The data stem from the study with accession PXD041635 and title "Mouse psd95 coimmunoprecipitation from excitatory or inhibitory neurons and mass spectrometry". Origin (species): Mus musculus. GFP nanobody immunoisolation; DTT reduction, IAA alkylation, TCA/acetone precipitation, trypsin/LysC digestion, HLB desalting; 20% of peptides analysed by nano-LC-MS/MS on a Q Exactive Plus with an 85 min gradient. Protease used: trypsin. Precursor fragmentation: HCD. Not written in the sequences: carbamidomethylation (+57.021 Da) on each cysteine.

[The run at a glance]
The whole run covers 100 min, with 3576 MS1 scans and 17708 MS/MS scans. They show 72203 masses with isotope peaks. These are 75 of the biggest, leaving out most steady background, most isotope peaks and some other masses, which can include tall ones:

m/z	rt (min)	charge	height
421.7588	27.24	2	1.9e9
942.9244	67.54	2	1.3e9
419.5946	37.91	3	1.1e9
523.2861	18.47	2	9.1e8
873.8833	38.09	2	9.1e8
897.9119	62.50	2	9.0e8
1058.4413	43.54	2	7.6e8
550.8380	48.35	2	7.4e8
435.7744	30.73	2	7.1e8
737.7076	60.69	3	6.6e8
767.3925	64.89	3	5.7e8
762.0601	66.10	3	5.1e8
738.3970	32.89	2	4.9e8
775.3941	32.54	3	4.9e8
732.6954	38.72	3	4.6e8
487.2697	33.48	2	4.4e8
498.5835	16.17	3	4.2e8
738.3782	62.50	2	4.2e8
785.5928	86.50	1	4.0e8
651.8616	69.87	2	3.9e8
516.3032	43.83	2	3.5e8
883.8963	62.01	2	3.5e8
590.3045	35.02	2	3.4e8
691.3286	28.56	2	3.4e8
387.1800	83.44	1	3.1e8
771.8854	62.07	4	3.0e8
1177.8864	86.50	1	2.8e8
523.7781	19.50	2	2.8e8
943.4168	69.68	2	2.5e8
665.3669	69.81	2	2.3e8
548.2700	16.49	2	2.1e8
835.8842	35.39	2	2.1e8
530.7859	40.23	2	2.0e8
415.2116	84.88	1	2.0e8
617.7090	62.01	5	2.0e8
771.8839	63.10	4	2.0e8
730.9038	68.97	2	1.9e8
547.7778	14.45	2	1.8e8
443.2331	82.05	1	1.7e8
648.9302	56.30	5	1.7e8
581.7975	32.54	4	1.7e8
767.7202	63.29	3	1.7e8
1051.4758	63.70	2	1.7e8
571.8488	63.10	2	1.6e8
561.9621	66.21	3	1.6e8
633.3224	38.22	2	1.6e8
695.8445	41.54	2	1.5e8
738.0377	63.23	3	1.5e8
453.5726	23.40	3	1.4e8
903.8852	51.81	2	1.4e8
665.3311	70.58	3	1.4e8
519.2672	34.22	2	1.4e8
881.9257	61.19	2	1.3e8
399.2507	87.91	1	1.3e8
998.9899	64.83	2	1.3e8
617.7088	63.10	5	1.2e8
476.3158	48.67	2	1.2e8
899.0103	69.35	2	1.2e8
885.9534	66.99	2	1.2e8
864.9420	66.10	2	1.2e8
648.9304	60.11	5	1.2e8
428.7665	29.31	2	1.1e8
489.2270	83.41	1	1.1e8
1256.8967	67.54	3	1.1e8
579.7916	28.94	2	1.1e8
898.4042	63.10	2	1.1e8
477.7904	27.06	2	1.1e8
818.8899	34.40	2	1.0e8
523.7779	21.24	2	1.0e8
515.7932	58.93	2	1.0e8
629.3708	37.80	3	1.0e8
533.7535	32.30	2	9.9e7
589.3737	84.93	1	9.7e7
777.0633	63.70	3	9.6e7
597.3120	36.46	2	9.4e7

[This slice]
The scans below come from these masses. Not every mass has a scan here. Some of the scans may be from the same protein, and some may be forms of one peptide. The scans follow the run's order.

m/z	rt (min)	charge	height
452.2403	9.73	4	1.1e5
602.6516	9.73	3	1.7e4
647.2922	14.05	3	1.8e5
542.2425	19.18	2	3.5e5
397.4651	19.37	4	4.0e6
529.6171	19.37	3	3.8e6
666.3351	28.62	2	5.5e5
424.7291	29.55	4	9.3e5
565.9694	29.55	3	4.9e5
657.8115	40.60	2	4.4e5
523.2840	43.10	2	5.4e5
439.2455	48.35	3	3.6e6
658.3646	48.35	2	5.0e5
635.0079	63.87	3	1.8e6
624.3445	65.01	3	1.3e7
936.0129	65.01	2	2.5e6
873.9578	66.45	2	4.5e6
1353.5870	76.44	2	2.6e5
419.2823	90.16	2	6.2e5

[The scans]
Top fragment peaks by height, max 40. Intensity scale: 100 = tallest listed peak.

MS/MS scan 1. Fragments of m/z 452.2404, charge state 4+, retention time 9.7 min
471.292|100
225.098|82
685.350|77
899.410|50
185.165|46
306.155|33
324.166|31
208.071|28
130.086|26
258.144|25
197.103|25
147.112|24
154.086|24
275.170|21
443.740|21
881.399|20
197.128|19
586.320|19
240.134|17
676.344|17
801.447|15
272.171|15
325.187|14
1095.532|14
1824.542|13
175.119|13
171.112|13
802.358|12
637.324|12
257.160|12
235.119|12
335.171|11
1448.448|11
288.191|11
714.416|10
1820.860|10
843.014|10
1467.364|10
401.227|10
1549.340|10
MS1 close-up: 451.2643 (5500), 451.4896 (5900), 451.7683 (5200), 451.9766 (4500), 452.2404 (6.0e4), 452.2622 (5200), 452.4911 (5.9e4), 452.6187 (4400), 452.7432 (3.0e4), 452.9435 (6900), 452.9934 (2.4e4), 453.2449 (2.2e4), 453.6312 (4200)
Best match: IVSHPGPTSESKDPVQK, 0.90
Ions assigned: 147.112 is y1 | 275.170 is y2 | 471.292 is y4 | 586.320 is y5 | 714.416 is y6 | 801.447 is y7 | 401.227 is y7(2+) | 685.350 is y13(2+) | 130.086 is y1-NH3 | 257.160 is y2-H2O | 258.144 is y2-NH3 | 676.344 is y13-H2O(2+) | 185.165 is a2 | 197.103 is int(SH-CO) | 197.128 is int(PV) | 225.098 is int(SH) | 235.119 is int(HP) | 306.155 is int(VSH-H2O) | 324.166 is int(VSH) | 325.187 is int(PVQ)

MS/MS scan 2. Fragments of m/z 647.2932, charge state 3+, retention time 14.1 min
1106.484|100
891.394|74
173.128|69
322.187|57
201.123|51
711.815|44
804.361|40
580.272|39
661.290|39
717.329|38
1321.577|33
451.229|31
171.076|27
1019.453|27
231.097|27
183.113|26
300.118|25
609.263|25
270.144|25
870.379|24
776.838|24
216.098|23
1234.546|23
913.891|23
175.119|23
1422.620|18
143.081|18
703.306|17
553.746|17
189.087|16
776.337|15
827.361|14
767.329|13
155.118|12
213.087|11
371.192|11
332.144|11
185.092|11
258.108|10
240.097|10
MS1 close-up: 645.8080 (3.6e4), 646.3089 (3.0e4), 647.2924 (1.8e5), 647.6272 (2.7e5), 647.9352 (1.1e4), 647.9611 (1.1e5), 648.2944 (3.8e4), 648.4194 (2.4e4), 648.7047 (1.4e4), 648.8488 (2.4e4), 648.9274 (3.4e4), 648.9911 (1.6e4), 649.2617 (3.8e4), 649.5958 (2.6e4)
Best match: LSSTETSQSQSSHEEFR, 0.99
Ions assigned: 175.119 is y1 | 322.187 is y2 | 451.229 is y3 | 580.272 is y4 | 717.329 is y5 | 804.361 is y6 | 891.394 is y7 | 1019.453 is y8 | 1106.484 is y9 | 553.746 is y9(2+) | 1234.546 is y10 | 1321.577 is y11 | 661.290 is y11(2+) | 1422.620 is y12 | 711.815 is y12(2+) | 776.337 is y13(2+) | 870.379 is y15(2+) | 913.891 is y16(2+) | 201.123 is b2 | 609.263 is y10-NH3(2+) | 703.306 is y12-NH3(2+) | 767.329 is y13-H2O(2+) | 183.113 is b2-H2O | 270.144 is b3-H2O | 371.192 is b4-H2O | 173.128 is a2 | 171.076 is int(ST-H2O) | 189.087 is int(ST) | 213.087 is int(TE-H2O) | 216.098 is int(SQ) | 231.097 is int(TE) | 332.144 is int(TET) | 776.838 is y13(2+) M+1

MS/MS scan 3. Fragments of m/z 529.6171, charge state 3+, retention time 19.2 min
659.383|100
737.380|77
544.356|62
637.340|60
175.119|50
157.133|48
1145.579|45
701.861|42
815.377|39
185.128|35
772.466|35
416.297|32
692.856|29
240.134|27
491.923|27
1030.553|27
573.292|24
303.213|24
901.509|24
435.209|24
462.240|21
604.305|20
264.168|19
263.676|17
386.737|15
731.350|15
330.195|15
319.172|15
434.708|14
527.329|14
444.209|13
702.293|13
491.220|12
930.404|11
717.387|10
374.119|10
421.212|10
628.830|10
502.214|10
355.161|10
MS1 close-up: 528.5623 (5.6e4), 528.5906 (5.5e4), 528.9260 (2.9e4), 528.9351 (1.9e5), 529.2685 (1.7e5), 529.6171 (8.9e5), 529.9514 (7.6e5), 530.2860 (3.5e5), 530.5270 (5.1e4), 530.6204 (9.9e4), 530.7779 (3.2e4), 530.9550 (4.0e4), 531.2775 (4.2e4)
Best match: IAEKDEEIDQLKR, 0.99
Ions assigned: 175.119 is y1 | 303.213 is y2 | 416.297 is y3 | 544.356 is y4 | 659.383 is y5 | 330.195 is y5(2+) | 772.466 is y6 | 386.737 is y6(2+) | 901.509 is y7 | 1030.553 is y8 | 1145.579 is y9 | 573.292 is y9(2+) | 637.340 is y10(2+) | 701.861 is y11(2+) | 737.380 is y12(2+) | 491.923 is y12(3+) | 185.128 is b2 | 815.377 is b7 | 527.329 is y4-NH3 | 264.168 is y4-NH3(2+) | 628.830 is y10-NH3(2+) | 692.856 is y11-H2O(2+) | 157.133 is a2 | 374.119 is int(DEE) | 444.209 is int(AEKD) | 502.214 is int(EKDE)

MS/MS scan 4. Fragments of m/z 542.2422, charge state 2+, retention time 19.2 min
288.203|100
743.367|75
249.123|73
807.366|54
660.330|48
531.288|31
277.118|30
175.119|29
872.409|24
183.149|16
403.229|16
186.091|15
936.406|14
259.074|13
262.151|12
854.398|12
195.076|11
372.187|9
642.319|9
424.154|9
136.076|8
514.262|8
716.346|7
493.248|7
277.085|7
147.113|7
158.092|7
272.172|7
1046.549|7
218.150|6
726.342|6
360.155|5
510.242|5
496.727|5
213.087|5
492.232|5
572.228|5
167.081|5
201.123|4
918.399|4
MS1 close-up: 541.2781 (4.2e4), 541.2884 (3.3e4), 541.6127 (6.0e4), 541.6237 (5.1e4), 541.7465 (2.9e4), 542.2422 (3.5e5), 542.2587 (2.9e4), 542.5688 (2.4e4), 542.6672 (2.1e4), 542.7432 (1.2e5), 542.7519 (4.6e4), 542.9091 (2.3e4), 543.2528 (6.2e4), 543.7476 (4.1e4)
Best match: FEM[Oxidation]EQN[Deamidated]LR, 0.99
Ions assigned: 175.119 is y1 | 288.203 is y2 | 403.229 is y3 | 531.288 is y4 | 660.330 is y5 | 807.366 is y6 | 936.406 is y7 | 277.118 is b2 | 424.154 is b3 | 158.092 is y1-NH3 | 514.262 is y4-NH3 | 642.319 is y5-H2O | 743.367 is y6-CH4SO | 872.409 is y7-CH4SO | 918.399 is y7-H2O | 360.155 is b3-CH4SO | 249.123 is a2 | 510.242 is precursor-CH4SO(2+) | 259.074 is int(EM[Oxidation]-H2O) | 277.085 is int(EM[Oxidation])

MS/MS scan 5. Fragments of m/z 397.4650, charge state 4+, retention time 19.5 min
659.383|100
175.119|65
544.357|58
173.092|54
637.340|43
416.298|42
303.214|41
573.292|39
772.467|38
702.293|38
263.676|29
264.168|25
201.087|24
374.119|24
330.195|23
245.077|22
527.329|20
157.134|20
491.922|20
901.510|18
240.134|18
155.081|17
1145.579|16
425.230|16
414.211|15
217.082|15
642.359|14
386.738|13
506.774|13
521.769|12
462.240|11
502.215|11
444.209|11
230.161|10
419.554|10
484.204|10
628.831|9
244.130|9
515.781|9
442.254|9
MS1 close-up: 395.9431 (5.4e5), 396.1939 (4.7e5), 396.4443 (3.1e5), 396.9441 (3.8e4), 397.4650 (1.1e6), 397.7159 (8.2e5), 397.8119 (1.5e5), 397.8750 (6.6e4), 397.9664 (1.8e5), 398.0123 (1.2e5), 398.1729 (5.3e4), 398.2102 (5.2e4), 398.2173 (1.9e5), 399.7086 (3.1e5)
The same neutral mass as scan 3, at another charge and at about the same time. Recurring here: that scan's y5(2+), y6, y6(2+), y7, y9, y9(2+), y10(2+) and y12(3+).
Best match: IAEKDEEIDQLKR, 0.99
Ions assigned: 175.119 is y1 | 303.214 is y2 | 416.298 is y3 | 544.357 is y4 | 659.383 is y5 | 330.195 is y5(2+) | 772.467 is y6 | 386.738 is y6(2+) | 901.510 is y7 | 515.781 is y8(2+) | 1145.579 is y9 | 573.292 is y9(2+) | 637.340 is y10(2+) | 425.230 is y10(3+) | 491.922 is y12(3+) | 527.329 is y4-NH3 | 264.168 is y4-NH3(2+) | 642.359 is y5-NH3 | 442.254 is y7-H2O(2+) | 506.774 is y8-H2O(2+) | 628.831 is y10-NH3(2+) | 157.134 is a2 | 173.092 is int(AE-CO) | 201.087 is int(AE) | 217.082 is int(DE-CO) | 244.130 is int(KD) | 245.077 is int(DE) | 374.119 is int(DEE) | 444.209 is int(AEKD) | 502.215 is int(EKDE)

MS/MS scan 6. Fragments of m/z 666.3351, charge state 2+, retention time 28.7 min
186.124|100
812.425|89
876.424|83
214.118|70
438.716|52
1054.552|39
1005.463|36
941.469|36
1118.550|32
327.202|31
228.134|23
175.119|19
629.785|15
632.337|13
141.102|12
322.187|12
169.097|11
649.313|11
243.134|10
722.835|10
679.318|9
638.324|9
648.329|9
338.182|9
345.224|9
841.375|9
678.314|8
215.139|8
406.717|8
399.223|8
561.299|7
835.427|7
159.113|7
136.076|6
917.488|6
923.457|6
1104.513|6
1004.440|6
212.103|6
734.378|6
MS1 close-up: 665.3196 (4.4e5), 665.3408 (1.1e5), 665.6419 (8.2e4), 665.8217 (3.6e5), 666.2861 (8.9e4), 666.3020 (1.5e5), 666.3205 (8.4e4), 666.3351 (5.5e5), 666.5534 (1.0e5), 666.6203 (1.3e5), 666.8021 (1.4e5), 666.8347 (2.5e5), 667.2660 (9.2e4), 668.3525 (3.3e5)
Best match: NVIEPM[Oxidation]ASEGLR, 0.99
Ions assigned: 175.119 is y1 | 345.224 is y3 | 561.299 is y5 | 632.337 is y6 | 876.424 is y8 | 438.716 is y8(2+) | 1005.463 is y9 | 1118.550 is y10 | 214.118 is b2 | 327.202 is b3 | 812.425 is y8-CH4SO | 406.717 is y8-CH4SO(2+) | 941.469 is y9-CH4SO | 1054.552 is y10-CH4SO | 841.375 is b8-NH3 | 186.124 is a2 | 215.139 is int(IE-CO) | 243.134 is int(IE)

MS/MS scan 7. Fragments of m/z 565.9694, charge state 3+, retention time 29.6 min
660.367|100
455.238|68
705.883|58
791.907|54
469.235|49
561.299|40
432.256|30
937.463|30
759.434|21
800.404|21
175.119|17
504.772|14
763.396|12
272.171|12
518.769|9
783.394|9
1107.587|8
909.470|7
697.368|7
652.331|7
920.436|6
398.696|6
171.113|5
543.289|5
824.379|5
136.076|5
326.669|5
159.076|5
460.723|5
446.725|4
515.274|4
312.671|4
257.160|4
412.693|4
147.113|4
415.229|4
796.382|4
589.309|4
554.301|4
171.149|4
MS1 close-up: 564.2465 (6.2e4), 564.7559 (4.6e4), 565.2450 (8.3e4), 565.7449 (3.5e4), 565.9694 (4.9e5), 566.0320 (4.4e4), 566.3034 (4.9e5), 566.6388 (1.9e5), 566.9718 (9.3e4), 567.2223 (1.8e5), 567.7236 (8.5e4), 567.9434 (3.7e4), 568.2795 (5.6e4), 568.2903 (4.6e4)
Best match: IGDFRPNHVVEGTVR, 0.99
Ions assigned: 175.119 is y1 | 432.256 is y4 | 561.299 is y5 | 660.367 is y6 | 759.434 is y7 | 1107.587 is y10 | 554.301 is y10(2+) | 705.883 is y12(2+) | 763.396 is y13(2+) | 791.907 is y14(2+) | 171.113 is b2 | 589.309 is b5 | 800.404 is b7 | 937.463 is b8 | 469.235 is b8(2+) | 518.769 is b9(2+) | 257.160 is y2-NH3 | 415.229 is y4-NH3 | 543.289 is y5-H2O | 697.368 is y12-NH3(2+) | 783.394 is y14-NH3(2+) | 920.436 is b8-NH3 | 460.723 is b8-NH3(2+) | 652.331 is b12-H2O(2+) | 909.470 is a8 | 159.076 is int(GT) | 515.274 is int(FRPN)

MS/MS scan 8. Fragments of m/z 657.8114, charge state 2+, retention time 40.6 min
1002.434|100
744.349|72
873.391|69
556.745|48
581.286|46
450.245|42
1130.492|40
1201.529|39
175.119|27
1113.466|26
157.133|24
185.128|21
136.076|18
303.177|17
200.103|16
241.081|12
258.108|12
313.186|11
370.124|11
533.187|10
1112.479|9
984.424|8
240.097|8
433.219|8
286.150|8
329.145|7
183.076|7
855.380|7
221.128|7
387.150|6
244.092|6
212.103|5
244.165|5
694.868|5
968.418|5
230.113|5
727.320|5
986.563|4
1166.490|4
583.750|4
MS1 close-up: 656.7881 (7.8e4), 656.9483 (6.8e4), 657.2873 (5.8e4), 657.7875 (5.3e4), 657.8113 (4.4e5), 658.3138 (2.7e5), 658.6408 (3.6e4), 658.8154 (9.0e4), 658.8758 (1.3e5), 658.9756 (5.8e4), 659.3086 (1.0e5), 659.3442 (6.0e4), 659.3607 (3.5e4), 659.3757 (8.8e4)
Best match: IAQEEYMFQR, 0.99
Ions assigned: 175.119 is y1 | 303.177 is y2 | 450.245 is y3 | 581.286 is y4 | 744.349 is y5 | 873.391 is y6 | 1002.434 is y7 | 1130.492 is y8 | 1201.529 is y9 | 185.128 is b2 | 313.186 is b3 | 286.150 is y2-NH3 | 433.219 is y3-NH3 | 727.320 is y5-NH3 | 855.380 is y6-H2O | 984.424 is y7-H2O | 1112.479 is y8-H2O | 1113.466 is y8-NH3 | 556.745 is y8-H2O(2+) | 157.133 is a2 | 200.103 is int(AQ) | 230.113 is int(QE-CO) | 240.097 is int(QE-H2O) | 258.108 is int(QE) | 329.145 is int(AQE) | 387.150 is int(QEE) | 136.076 is imm(Y)

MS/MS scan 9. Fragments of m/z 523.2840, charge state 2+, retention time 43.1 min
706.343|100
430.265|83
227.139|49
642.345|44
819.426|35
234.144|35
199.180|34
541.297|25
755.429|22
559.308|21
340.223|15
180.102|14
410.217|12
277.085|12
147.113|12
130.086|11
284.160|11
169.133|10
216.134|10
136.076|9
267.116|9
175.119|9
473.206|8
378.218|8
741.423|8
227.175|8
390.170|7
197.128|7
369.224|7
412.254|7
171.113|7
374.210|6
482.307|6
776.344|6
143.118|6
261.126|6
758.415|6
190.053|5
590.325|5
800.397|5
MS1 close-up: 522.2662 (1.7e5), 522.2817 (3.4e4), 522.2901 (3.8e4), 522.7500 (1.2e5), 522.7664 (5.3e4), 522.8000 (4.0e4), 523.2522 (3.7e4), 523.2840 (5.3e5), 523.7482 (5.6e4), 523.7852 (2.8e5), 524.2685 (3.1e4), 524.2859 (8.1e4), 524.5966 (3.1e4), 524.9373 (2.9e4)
Best match: [Acetyl]-ALIM[Oxidation]EPVSK, 0.99
Ions assigned: 147.113 is y1 | 234.144 is y2 | 430.265 is y4 | 559.308 is y5 | 706.343 is y6 | 819.426 is y7 | 410.217 is y7(2+) | 227.139 is b2 | 340.223 is b3 | 130.086 is y1-NH3 | 216.134 is y2-H2O | 412.254 is y4-H2O | 541.297 is y5-H2O | 642.345 is y6-CH4SO | 755.429 is y7-CH4SO | 378.218 is y7-CH4SO(2+) | 169.133 is int(PV-CO) | 197.128 is int(PV) | 199.180 is int(LI-CO) | 227.175 is int(LI) | 261.126 is int(IM[Oxidation]) | 277.085 is int(M[Oxidation]E) | 284.160 is int(PVS) | 374.210 is int(LIM[Oxidation]) | 390.170 is int(IM[Oxidation]E) | 473.206 is int(M[Oxidation]EPV)

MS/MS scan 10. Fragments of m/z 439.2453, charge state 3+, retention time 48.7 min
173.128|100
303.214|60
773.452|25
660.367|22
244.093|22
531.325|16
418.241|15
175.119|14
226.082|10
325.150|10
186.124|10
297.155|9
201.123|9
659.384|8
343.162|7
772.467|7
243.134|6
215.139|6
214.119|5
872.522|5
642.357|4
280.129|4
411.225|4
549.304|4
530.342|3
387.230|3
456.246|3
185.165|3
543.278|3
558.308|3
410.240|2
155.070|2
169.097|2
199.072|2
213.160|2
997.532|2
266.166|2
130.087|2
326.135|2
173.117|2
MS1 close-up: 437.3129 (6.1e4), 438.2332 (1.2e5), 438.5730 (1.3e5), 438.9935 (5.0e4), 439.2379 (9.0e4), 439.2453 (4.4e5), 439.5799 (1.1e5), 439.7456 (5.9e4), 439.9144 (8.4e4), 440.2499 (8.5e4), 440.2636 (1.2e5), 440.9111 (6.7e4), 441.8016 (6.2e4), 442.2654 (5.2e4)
Best match: SLENVLEIN[Deamidated]KR, 0.99
Ions assigned: 175.119 is y1 | 303.214 is y2 | 418.241 is y3 | 531.325 is y4 | 266.166 is y4(2+) | 660.367 is y5 | 773.452 is y6 | 387.230 is y6(2+) | 872.522 is y7 | 558.308 is y9(2+) | 201.123 is b2 | 543.278 is b5 | 642.357 is y5-H2O | 549.304 is y9-H2O(2+) | 173.128 is a2 | 185.165 is int(VL-CO) | 186.124 is int(NV-CO) | 213.160 is int(VL) | 214.119 is int(NV) | 215.139 is int(LE-CO) | 226.082 is int(EN-H2O) | 243.134 is int(LE) | 244.093 is int(EN) | 325.150 is int(ENV-H2O) | 343.162 is int(ENV) | 456.246 is int(LENV)

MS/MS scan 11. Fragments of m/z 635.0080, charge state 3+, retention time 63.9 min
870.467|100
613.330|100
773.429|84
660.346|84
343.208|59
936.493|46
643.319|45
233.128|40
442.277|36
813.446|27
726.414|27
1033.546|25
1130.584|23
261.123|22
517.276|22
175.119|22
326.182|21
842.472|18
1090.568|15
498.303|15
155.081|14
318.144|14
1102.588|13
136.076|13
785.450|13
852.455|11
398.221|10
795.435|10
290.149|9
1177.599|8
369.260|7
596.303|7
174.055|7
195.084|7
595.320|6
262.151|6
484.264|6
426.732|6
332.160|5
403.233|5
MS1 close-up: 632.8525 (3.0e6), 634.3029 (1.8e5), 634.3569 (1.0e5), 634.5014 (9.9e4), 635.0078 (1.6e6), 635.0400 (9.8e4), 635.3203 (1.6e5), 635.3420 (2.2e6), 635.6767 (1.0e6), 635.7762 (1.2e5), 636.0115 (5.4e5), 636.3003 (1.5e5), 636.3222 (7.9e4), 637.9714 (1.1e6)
Best match: RVIEDLSGPYIW[Dioxidation]VPAR, 0.90
Ions assigned: 175.119 is y1 | 343.208 is y3 | 442.277 is y4 | 660.346 is y5 | 773.429 is y6 | 936.493 is y7 | 1033.546 is y8 | 517.276 is y8(2+) | 1090.568 is y9 | 1177.599 is y10 | 369.260 is b3 | 498.303 is b4 | 613.330 is b5 | 726.414 is b6 | 813.446 is b7 | 870.467 is b8 | 484.264 is b9(2+) | 1130.584 is b10 | 326.182 is y3-NH3 | 643.319 is y5-NH3 | 595.320 is b5-H2O | 596.303 is b5-NH3 | 795.435 is b7-H2O | 398.221 is b7-H2O(2+) | 852.455 is b8-H2O | 426.732 is b8-H2O(2+) | 785.450 is a7 | 842.472 is a8 | 1102.588 is a10 | 155.081 is int(GP) | 233.128 is int(PY-CO) | 261.123 is int(PY) | 290.149 is int(W[Dioxidation]V-CO) | 318.144 is int(W[Dioxidation]V) | 332.160 is int(IW[Dioxidation]) | 136.076 is imm(Y)

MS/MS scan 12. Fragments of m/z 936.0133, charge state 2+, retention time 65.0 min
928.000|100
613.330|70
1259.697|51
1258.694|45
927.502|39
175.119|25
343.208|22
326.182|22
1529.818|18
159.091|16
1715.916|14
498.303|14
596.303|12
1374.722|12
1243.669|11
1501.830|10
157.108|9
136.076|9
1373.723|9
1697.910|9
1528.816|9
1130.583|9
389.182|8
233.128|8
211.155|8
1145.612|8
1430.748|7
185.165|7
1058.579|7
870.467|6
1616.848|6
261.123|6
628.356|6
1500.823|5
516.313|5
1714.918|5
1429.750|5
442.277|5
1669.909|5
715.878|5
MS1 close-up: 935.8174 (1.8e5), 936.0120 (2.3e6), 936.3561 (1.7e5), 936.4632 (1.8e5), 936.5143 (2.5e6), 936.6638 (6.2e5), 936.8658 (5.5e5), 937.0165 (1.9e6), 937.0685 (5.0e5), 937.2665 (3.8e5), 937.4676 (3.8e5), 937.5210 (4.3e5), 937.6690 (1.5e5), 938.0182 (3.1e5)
Against scan 11, the neutral mass is about 31.99 Da lighter. Shared peaks include scan 11's b4, b5, b8, b10, y1, y3 and y4. Moved by the same mass: scan 11's y5 to 628.356, y9 to 1058.579, y10 to 1145.612.
Best match: RVIEDLSGPYIWVPAR, 0.99
Ions assigned: 175.119 is y1 | 343.208 is y3 | 442.277 is y4 | 628.356 is y5 | 1058.579 is y9 | 1145.612 is y10 | 1258.694 is y11 | 1373.723 is y12 | 1714.918 is y15 | 498.303 is b4 | 613.330 is b5 | 870.467 is b8 | 1130.583 is b10 | 1243.669 is b11 | 1429.750 is b12 | 1528.816 is b13 | 157.108 is y1-H2O | 326.182 is y3-NH3 | 596.303 is b5-NH3 | 1500.823 is a13 | 927.502 is precursor-NH3(2+) | 233.128 is int(PY-CO) | 261.123 is int(PY) | 136.076 is imm(Y) | 159.091 is imm(W) | 1259.697 is y11 M+1 | 1374.722 is y12 M+1 | 1430.748 is b12 M+1

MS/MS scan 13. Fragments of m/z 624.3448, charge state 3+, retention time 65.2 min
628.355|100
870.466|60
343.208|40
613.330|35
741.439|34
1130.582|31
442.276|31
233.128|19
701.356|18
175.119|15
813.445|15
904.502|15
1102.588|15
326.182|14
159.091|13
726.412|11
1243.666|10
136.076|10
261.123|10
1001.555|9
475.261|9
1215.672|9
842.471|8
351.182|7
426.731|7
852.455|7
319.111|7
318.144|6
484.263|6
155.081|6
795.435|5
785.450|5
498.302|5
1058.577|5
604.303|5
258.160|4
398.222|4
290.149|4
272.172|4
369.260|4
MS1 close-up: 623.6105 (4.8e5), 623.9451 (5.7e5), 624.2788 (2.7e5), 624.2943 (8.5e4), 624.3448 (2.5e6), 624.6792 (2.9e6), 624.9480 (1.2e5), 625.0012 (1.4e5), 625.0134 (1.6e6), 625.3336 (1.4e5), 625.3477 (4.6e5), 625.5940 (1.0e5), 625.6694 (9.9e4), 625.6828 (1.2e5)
The same neutral mass as scan 12, in a different charge state and at about the same time. Shared peaks include that scan's b8, b10, b11, y1, y3, y4, y5 and y9.
Best match: RVIEDLSGPYIWVPAR, 0.99
Ions assigned: 175.119 is y1 | 343.208 is y3 | 442.276 is y4 | 628.355 is y5 | 741.439 is y6 | 904.502 is y7 | 1001.555 is y8 | 1058.577 is y9 | 369.260 is b3 | 498.302 is b4 | 613.330 is b5 | 726.412 is b6 | 813.445 is b7 | 870.466 is b8 | 484.263 is b9(2+) | 1130.582 is b10 | 1243.666 is b11 | 326.182 is y3-NH3 | 795.435 is b7-H2O | 398.222 is b7-H2O(2+) | 852.455 is b8-H2O | 426.731 is b8-H2O(2+) | 475.261 is b9-H2O(2+) | 785.450 is a7 | 842.471 is a8 | 1102.588 is a10 | 1215.672 is a11 | 155.081 is int(GP) | 233.128 is int(PY-CO) | 261.123 is int(PY) | 318.144 is int(GPY) | 136.076 is imm(Y) | 159.091 is imm(W)

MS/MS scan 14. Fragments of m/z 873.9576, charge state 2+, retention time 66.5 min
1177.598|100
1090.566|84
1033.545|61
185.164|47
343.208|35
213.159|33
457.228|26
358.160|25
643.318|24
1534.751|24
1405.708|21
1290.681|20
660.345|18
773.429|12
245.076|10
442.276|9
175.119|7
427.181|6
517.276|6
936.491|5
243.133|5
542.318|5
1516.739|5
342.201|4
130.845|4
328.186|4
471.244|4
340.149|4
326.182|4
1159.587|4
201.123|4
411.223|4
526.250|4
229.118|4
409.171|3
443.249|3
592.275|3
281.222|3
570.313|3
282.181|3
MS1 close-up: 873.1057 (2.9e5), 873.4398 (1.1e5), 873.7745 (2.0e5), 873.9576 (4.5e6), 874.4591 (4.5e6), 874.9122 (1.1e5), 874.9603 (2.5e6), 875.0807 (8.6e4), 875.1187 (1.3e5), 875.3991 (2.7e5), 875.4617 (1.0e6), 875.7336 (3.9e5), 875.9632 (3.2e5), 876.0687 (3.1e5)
Compared with scan 11, the neutral mass is about 156.10 Da lighter. Recurring here: that scan's y4, y5, y6, y7, y8, y8(2+), y9 and y10. Shifted by that mass: scan 11's b3 to 213.159 (b2 here), b4 to 342.201 (b3 here), b5 to 457.228 (b4 here), b6 to 570.313 (b5 here).
Best match: VIEDLSGPYIW[Dioxidation]VPAR, 0.90
Ions assigned: 175.119 is y1 | 343.208 is y3 | 442.276 is y4 | 660.345 is y5 | 773.429 is y6 | 936.491 is y7 | 1033.545 is y8 | 517.276 is y8(2+) | 1090.566 is y9 | 1177.598 is y10 | 1290.681 is y11 | 1405.708 is y12 | 1534.751 is y13 | 213.159 is b2 | 342.201 is b3 | 457.228 is b4 | 570.313 is b5 | 326.182 is y3-NH3 | 643.318 is y5-NH3 | 1159.587 is y10-H2O | 1516.739 is y13-H2O | 185.164 is a2 | 542.318 is a5 | 201.123 is int(LS) | 229.118 is int(DL) | 243.133 is int(IE) | 245.076 is int(ED) | 340.149 is int(IED-H2O) | 358.160 is int(IED) | 471.244 is int(IEDL) | 592.275 is int(PYIW[Dioxidation])

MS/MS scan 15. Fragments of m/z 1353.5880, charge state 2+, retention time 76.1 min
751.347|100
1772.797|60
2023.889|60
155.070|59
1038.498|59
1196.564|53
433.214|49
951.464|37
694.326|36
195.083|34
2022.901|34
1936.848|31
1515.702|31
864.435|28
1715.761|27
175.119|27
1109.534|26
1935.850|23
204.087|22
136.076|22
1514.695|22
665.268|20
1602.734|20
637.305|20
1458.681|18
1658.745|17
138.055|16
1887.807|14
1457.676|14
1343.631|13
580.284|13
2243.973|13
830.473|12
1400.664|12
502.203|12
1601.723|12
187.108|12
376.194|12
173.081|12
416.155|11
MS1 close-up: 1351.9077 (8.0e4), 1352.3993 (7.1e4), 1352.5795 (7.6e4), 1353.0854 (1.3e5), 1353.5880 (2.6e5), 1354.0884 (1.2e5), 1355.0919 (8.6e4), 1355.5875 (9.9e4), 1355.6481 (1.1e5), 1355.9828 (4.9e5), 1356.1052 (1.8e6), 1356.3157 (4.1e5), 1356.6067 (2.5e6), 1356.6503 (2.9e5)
Best match: none found

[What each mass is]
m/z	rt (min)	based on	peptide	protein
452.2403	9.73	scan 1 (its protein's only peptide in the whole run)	IVSHPGPTSESKDPVQK	Pclo (rests on one peptide)
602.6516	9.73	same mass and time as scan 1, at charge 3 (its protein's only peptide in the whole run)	IVSHPGPTSESKDPVQK	Pclo (rests on one peptide)
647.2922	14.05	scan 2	LSSTETSQSQSSHEEFR	Cnksr2
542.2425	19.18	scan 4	FEM[Oxidation]EQN[Deamidated]LR	KRT9 of Homo sapiens (or a close relative), a contaminant
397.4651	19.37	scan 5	IAEKDEEIDQLKR	Myh1 (or a close relative)
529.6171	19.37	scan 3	IAEKDEEIDQLKR	Myh1 (or a close relative)
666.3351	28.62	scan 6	NVIEPM[Oxidation]ASEGLR	Atp2b4
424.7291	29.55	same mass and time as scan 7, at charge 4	IGDFRPNHVVEGTVR	Kcnj16
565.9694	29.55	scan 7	IGDFRPNHVVEGTVR	Kcnj16
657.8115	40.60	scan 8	IAQEEYMFQR	Cnksr2
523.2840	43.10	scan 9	[Acetyl]-ALIM[Oxidation]EPVSK	Cnksr2
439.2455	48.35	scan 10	SLENVLEIN[Deamidated]KR	Dlg4
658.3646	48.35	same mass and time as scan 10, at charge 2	SLENVLEIN[Deamidated]KR	Dlg4
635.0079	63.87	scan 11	RVIEDLSGPYIW[Dioxidation]VPAR	Dlg4
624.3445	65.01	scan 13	RVIEDLSGPYIWVPAR	Dlg4
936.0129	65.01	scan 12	RVIEDLSGPYIWVPAR	Dlg4
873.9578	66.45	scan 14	VIEDLSGPYIW[Dioxidation]VPAR	Dlg4
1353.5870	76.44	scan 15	unknown	-
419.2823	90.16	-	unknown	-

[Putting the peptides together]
- Scans 2, 8 and 9: 3 peptides of Connector enhancer of kinase suppressor of ras 2 (Cnksr2, Q80YA9). These scans cover residues 2-10, 477-486 and 730-746 of its 1032 residues.
- Scans 10, 11, 12, 13 and 14: 3 peptides of Disks large homolog 4 (Dlg4, Q62108). These scans cover residues 654-664 and 706-721 of its 724 residues.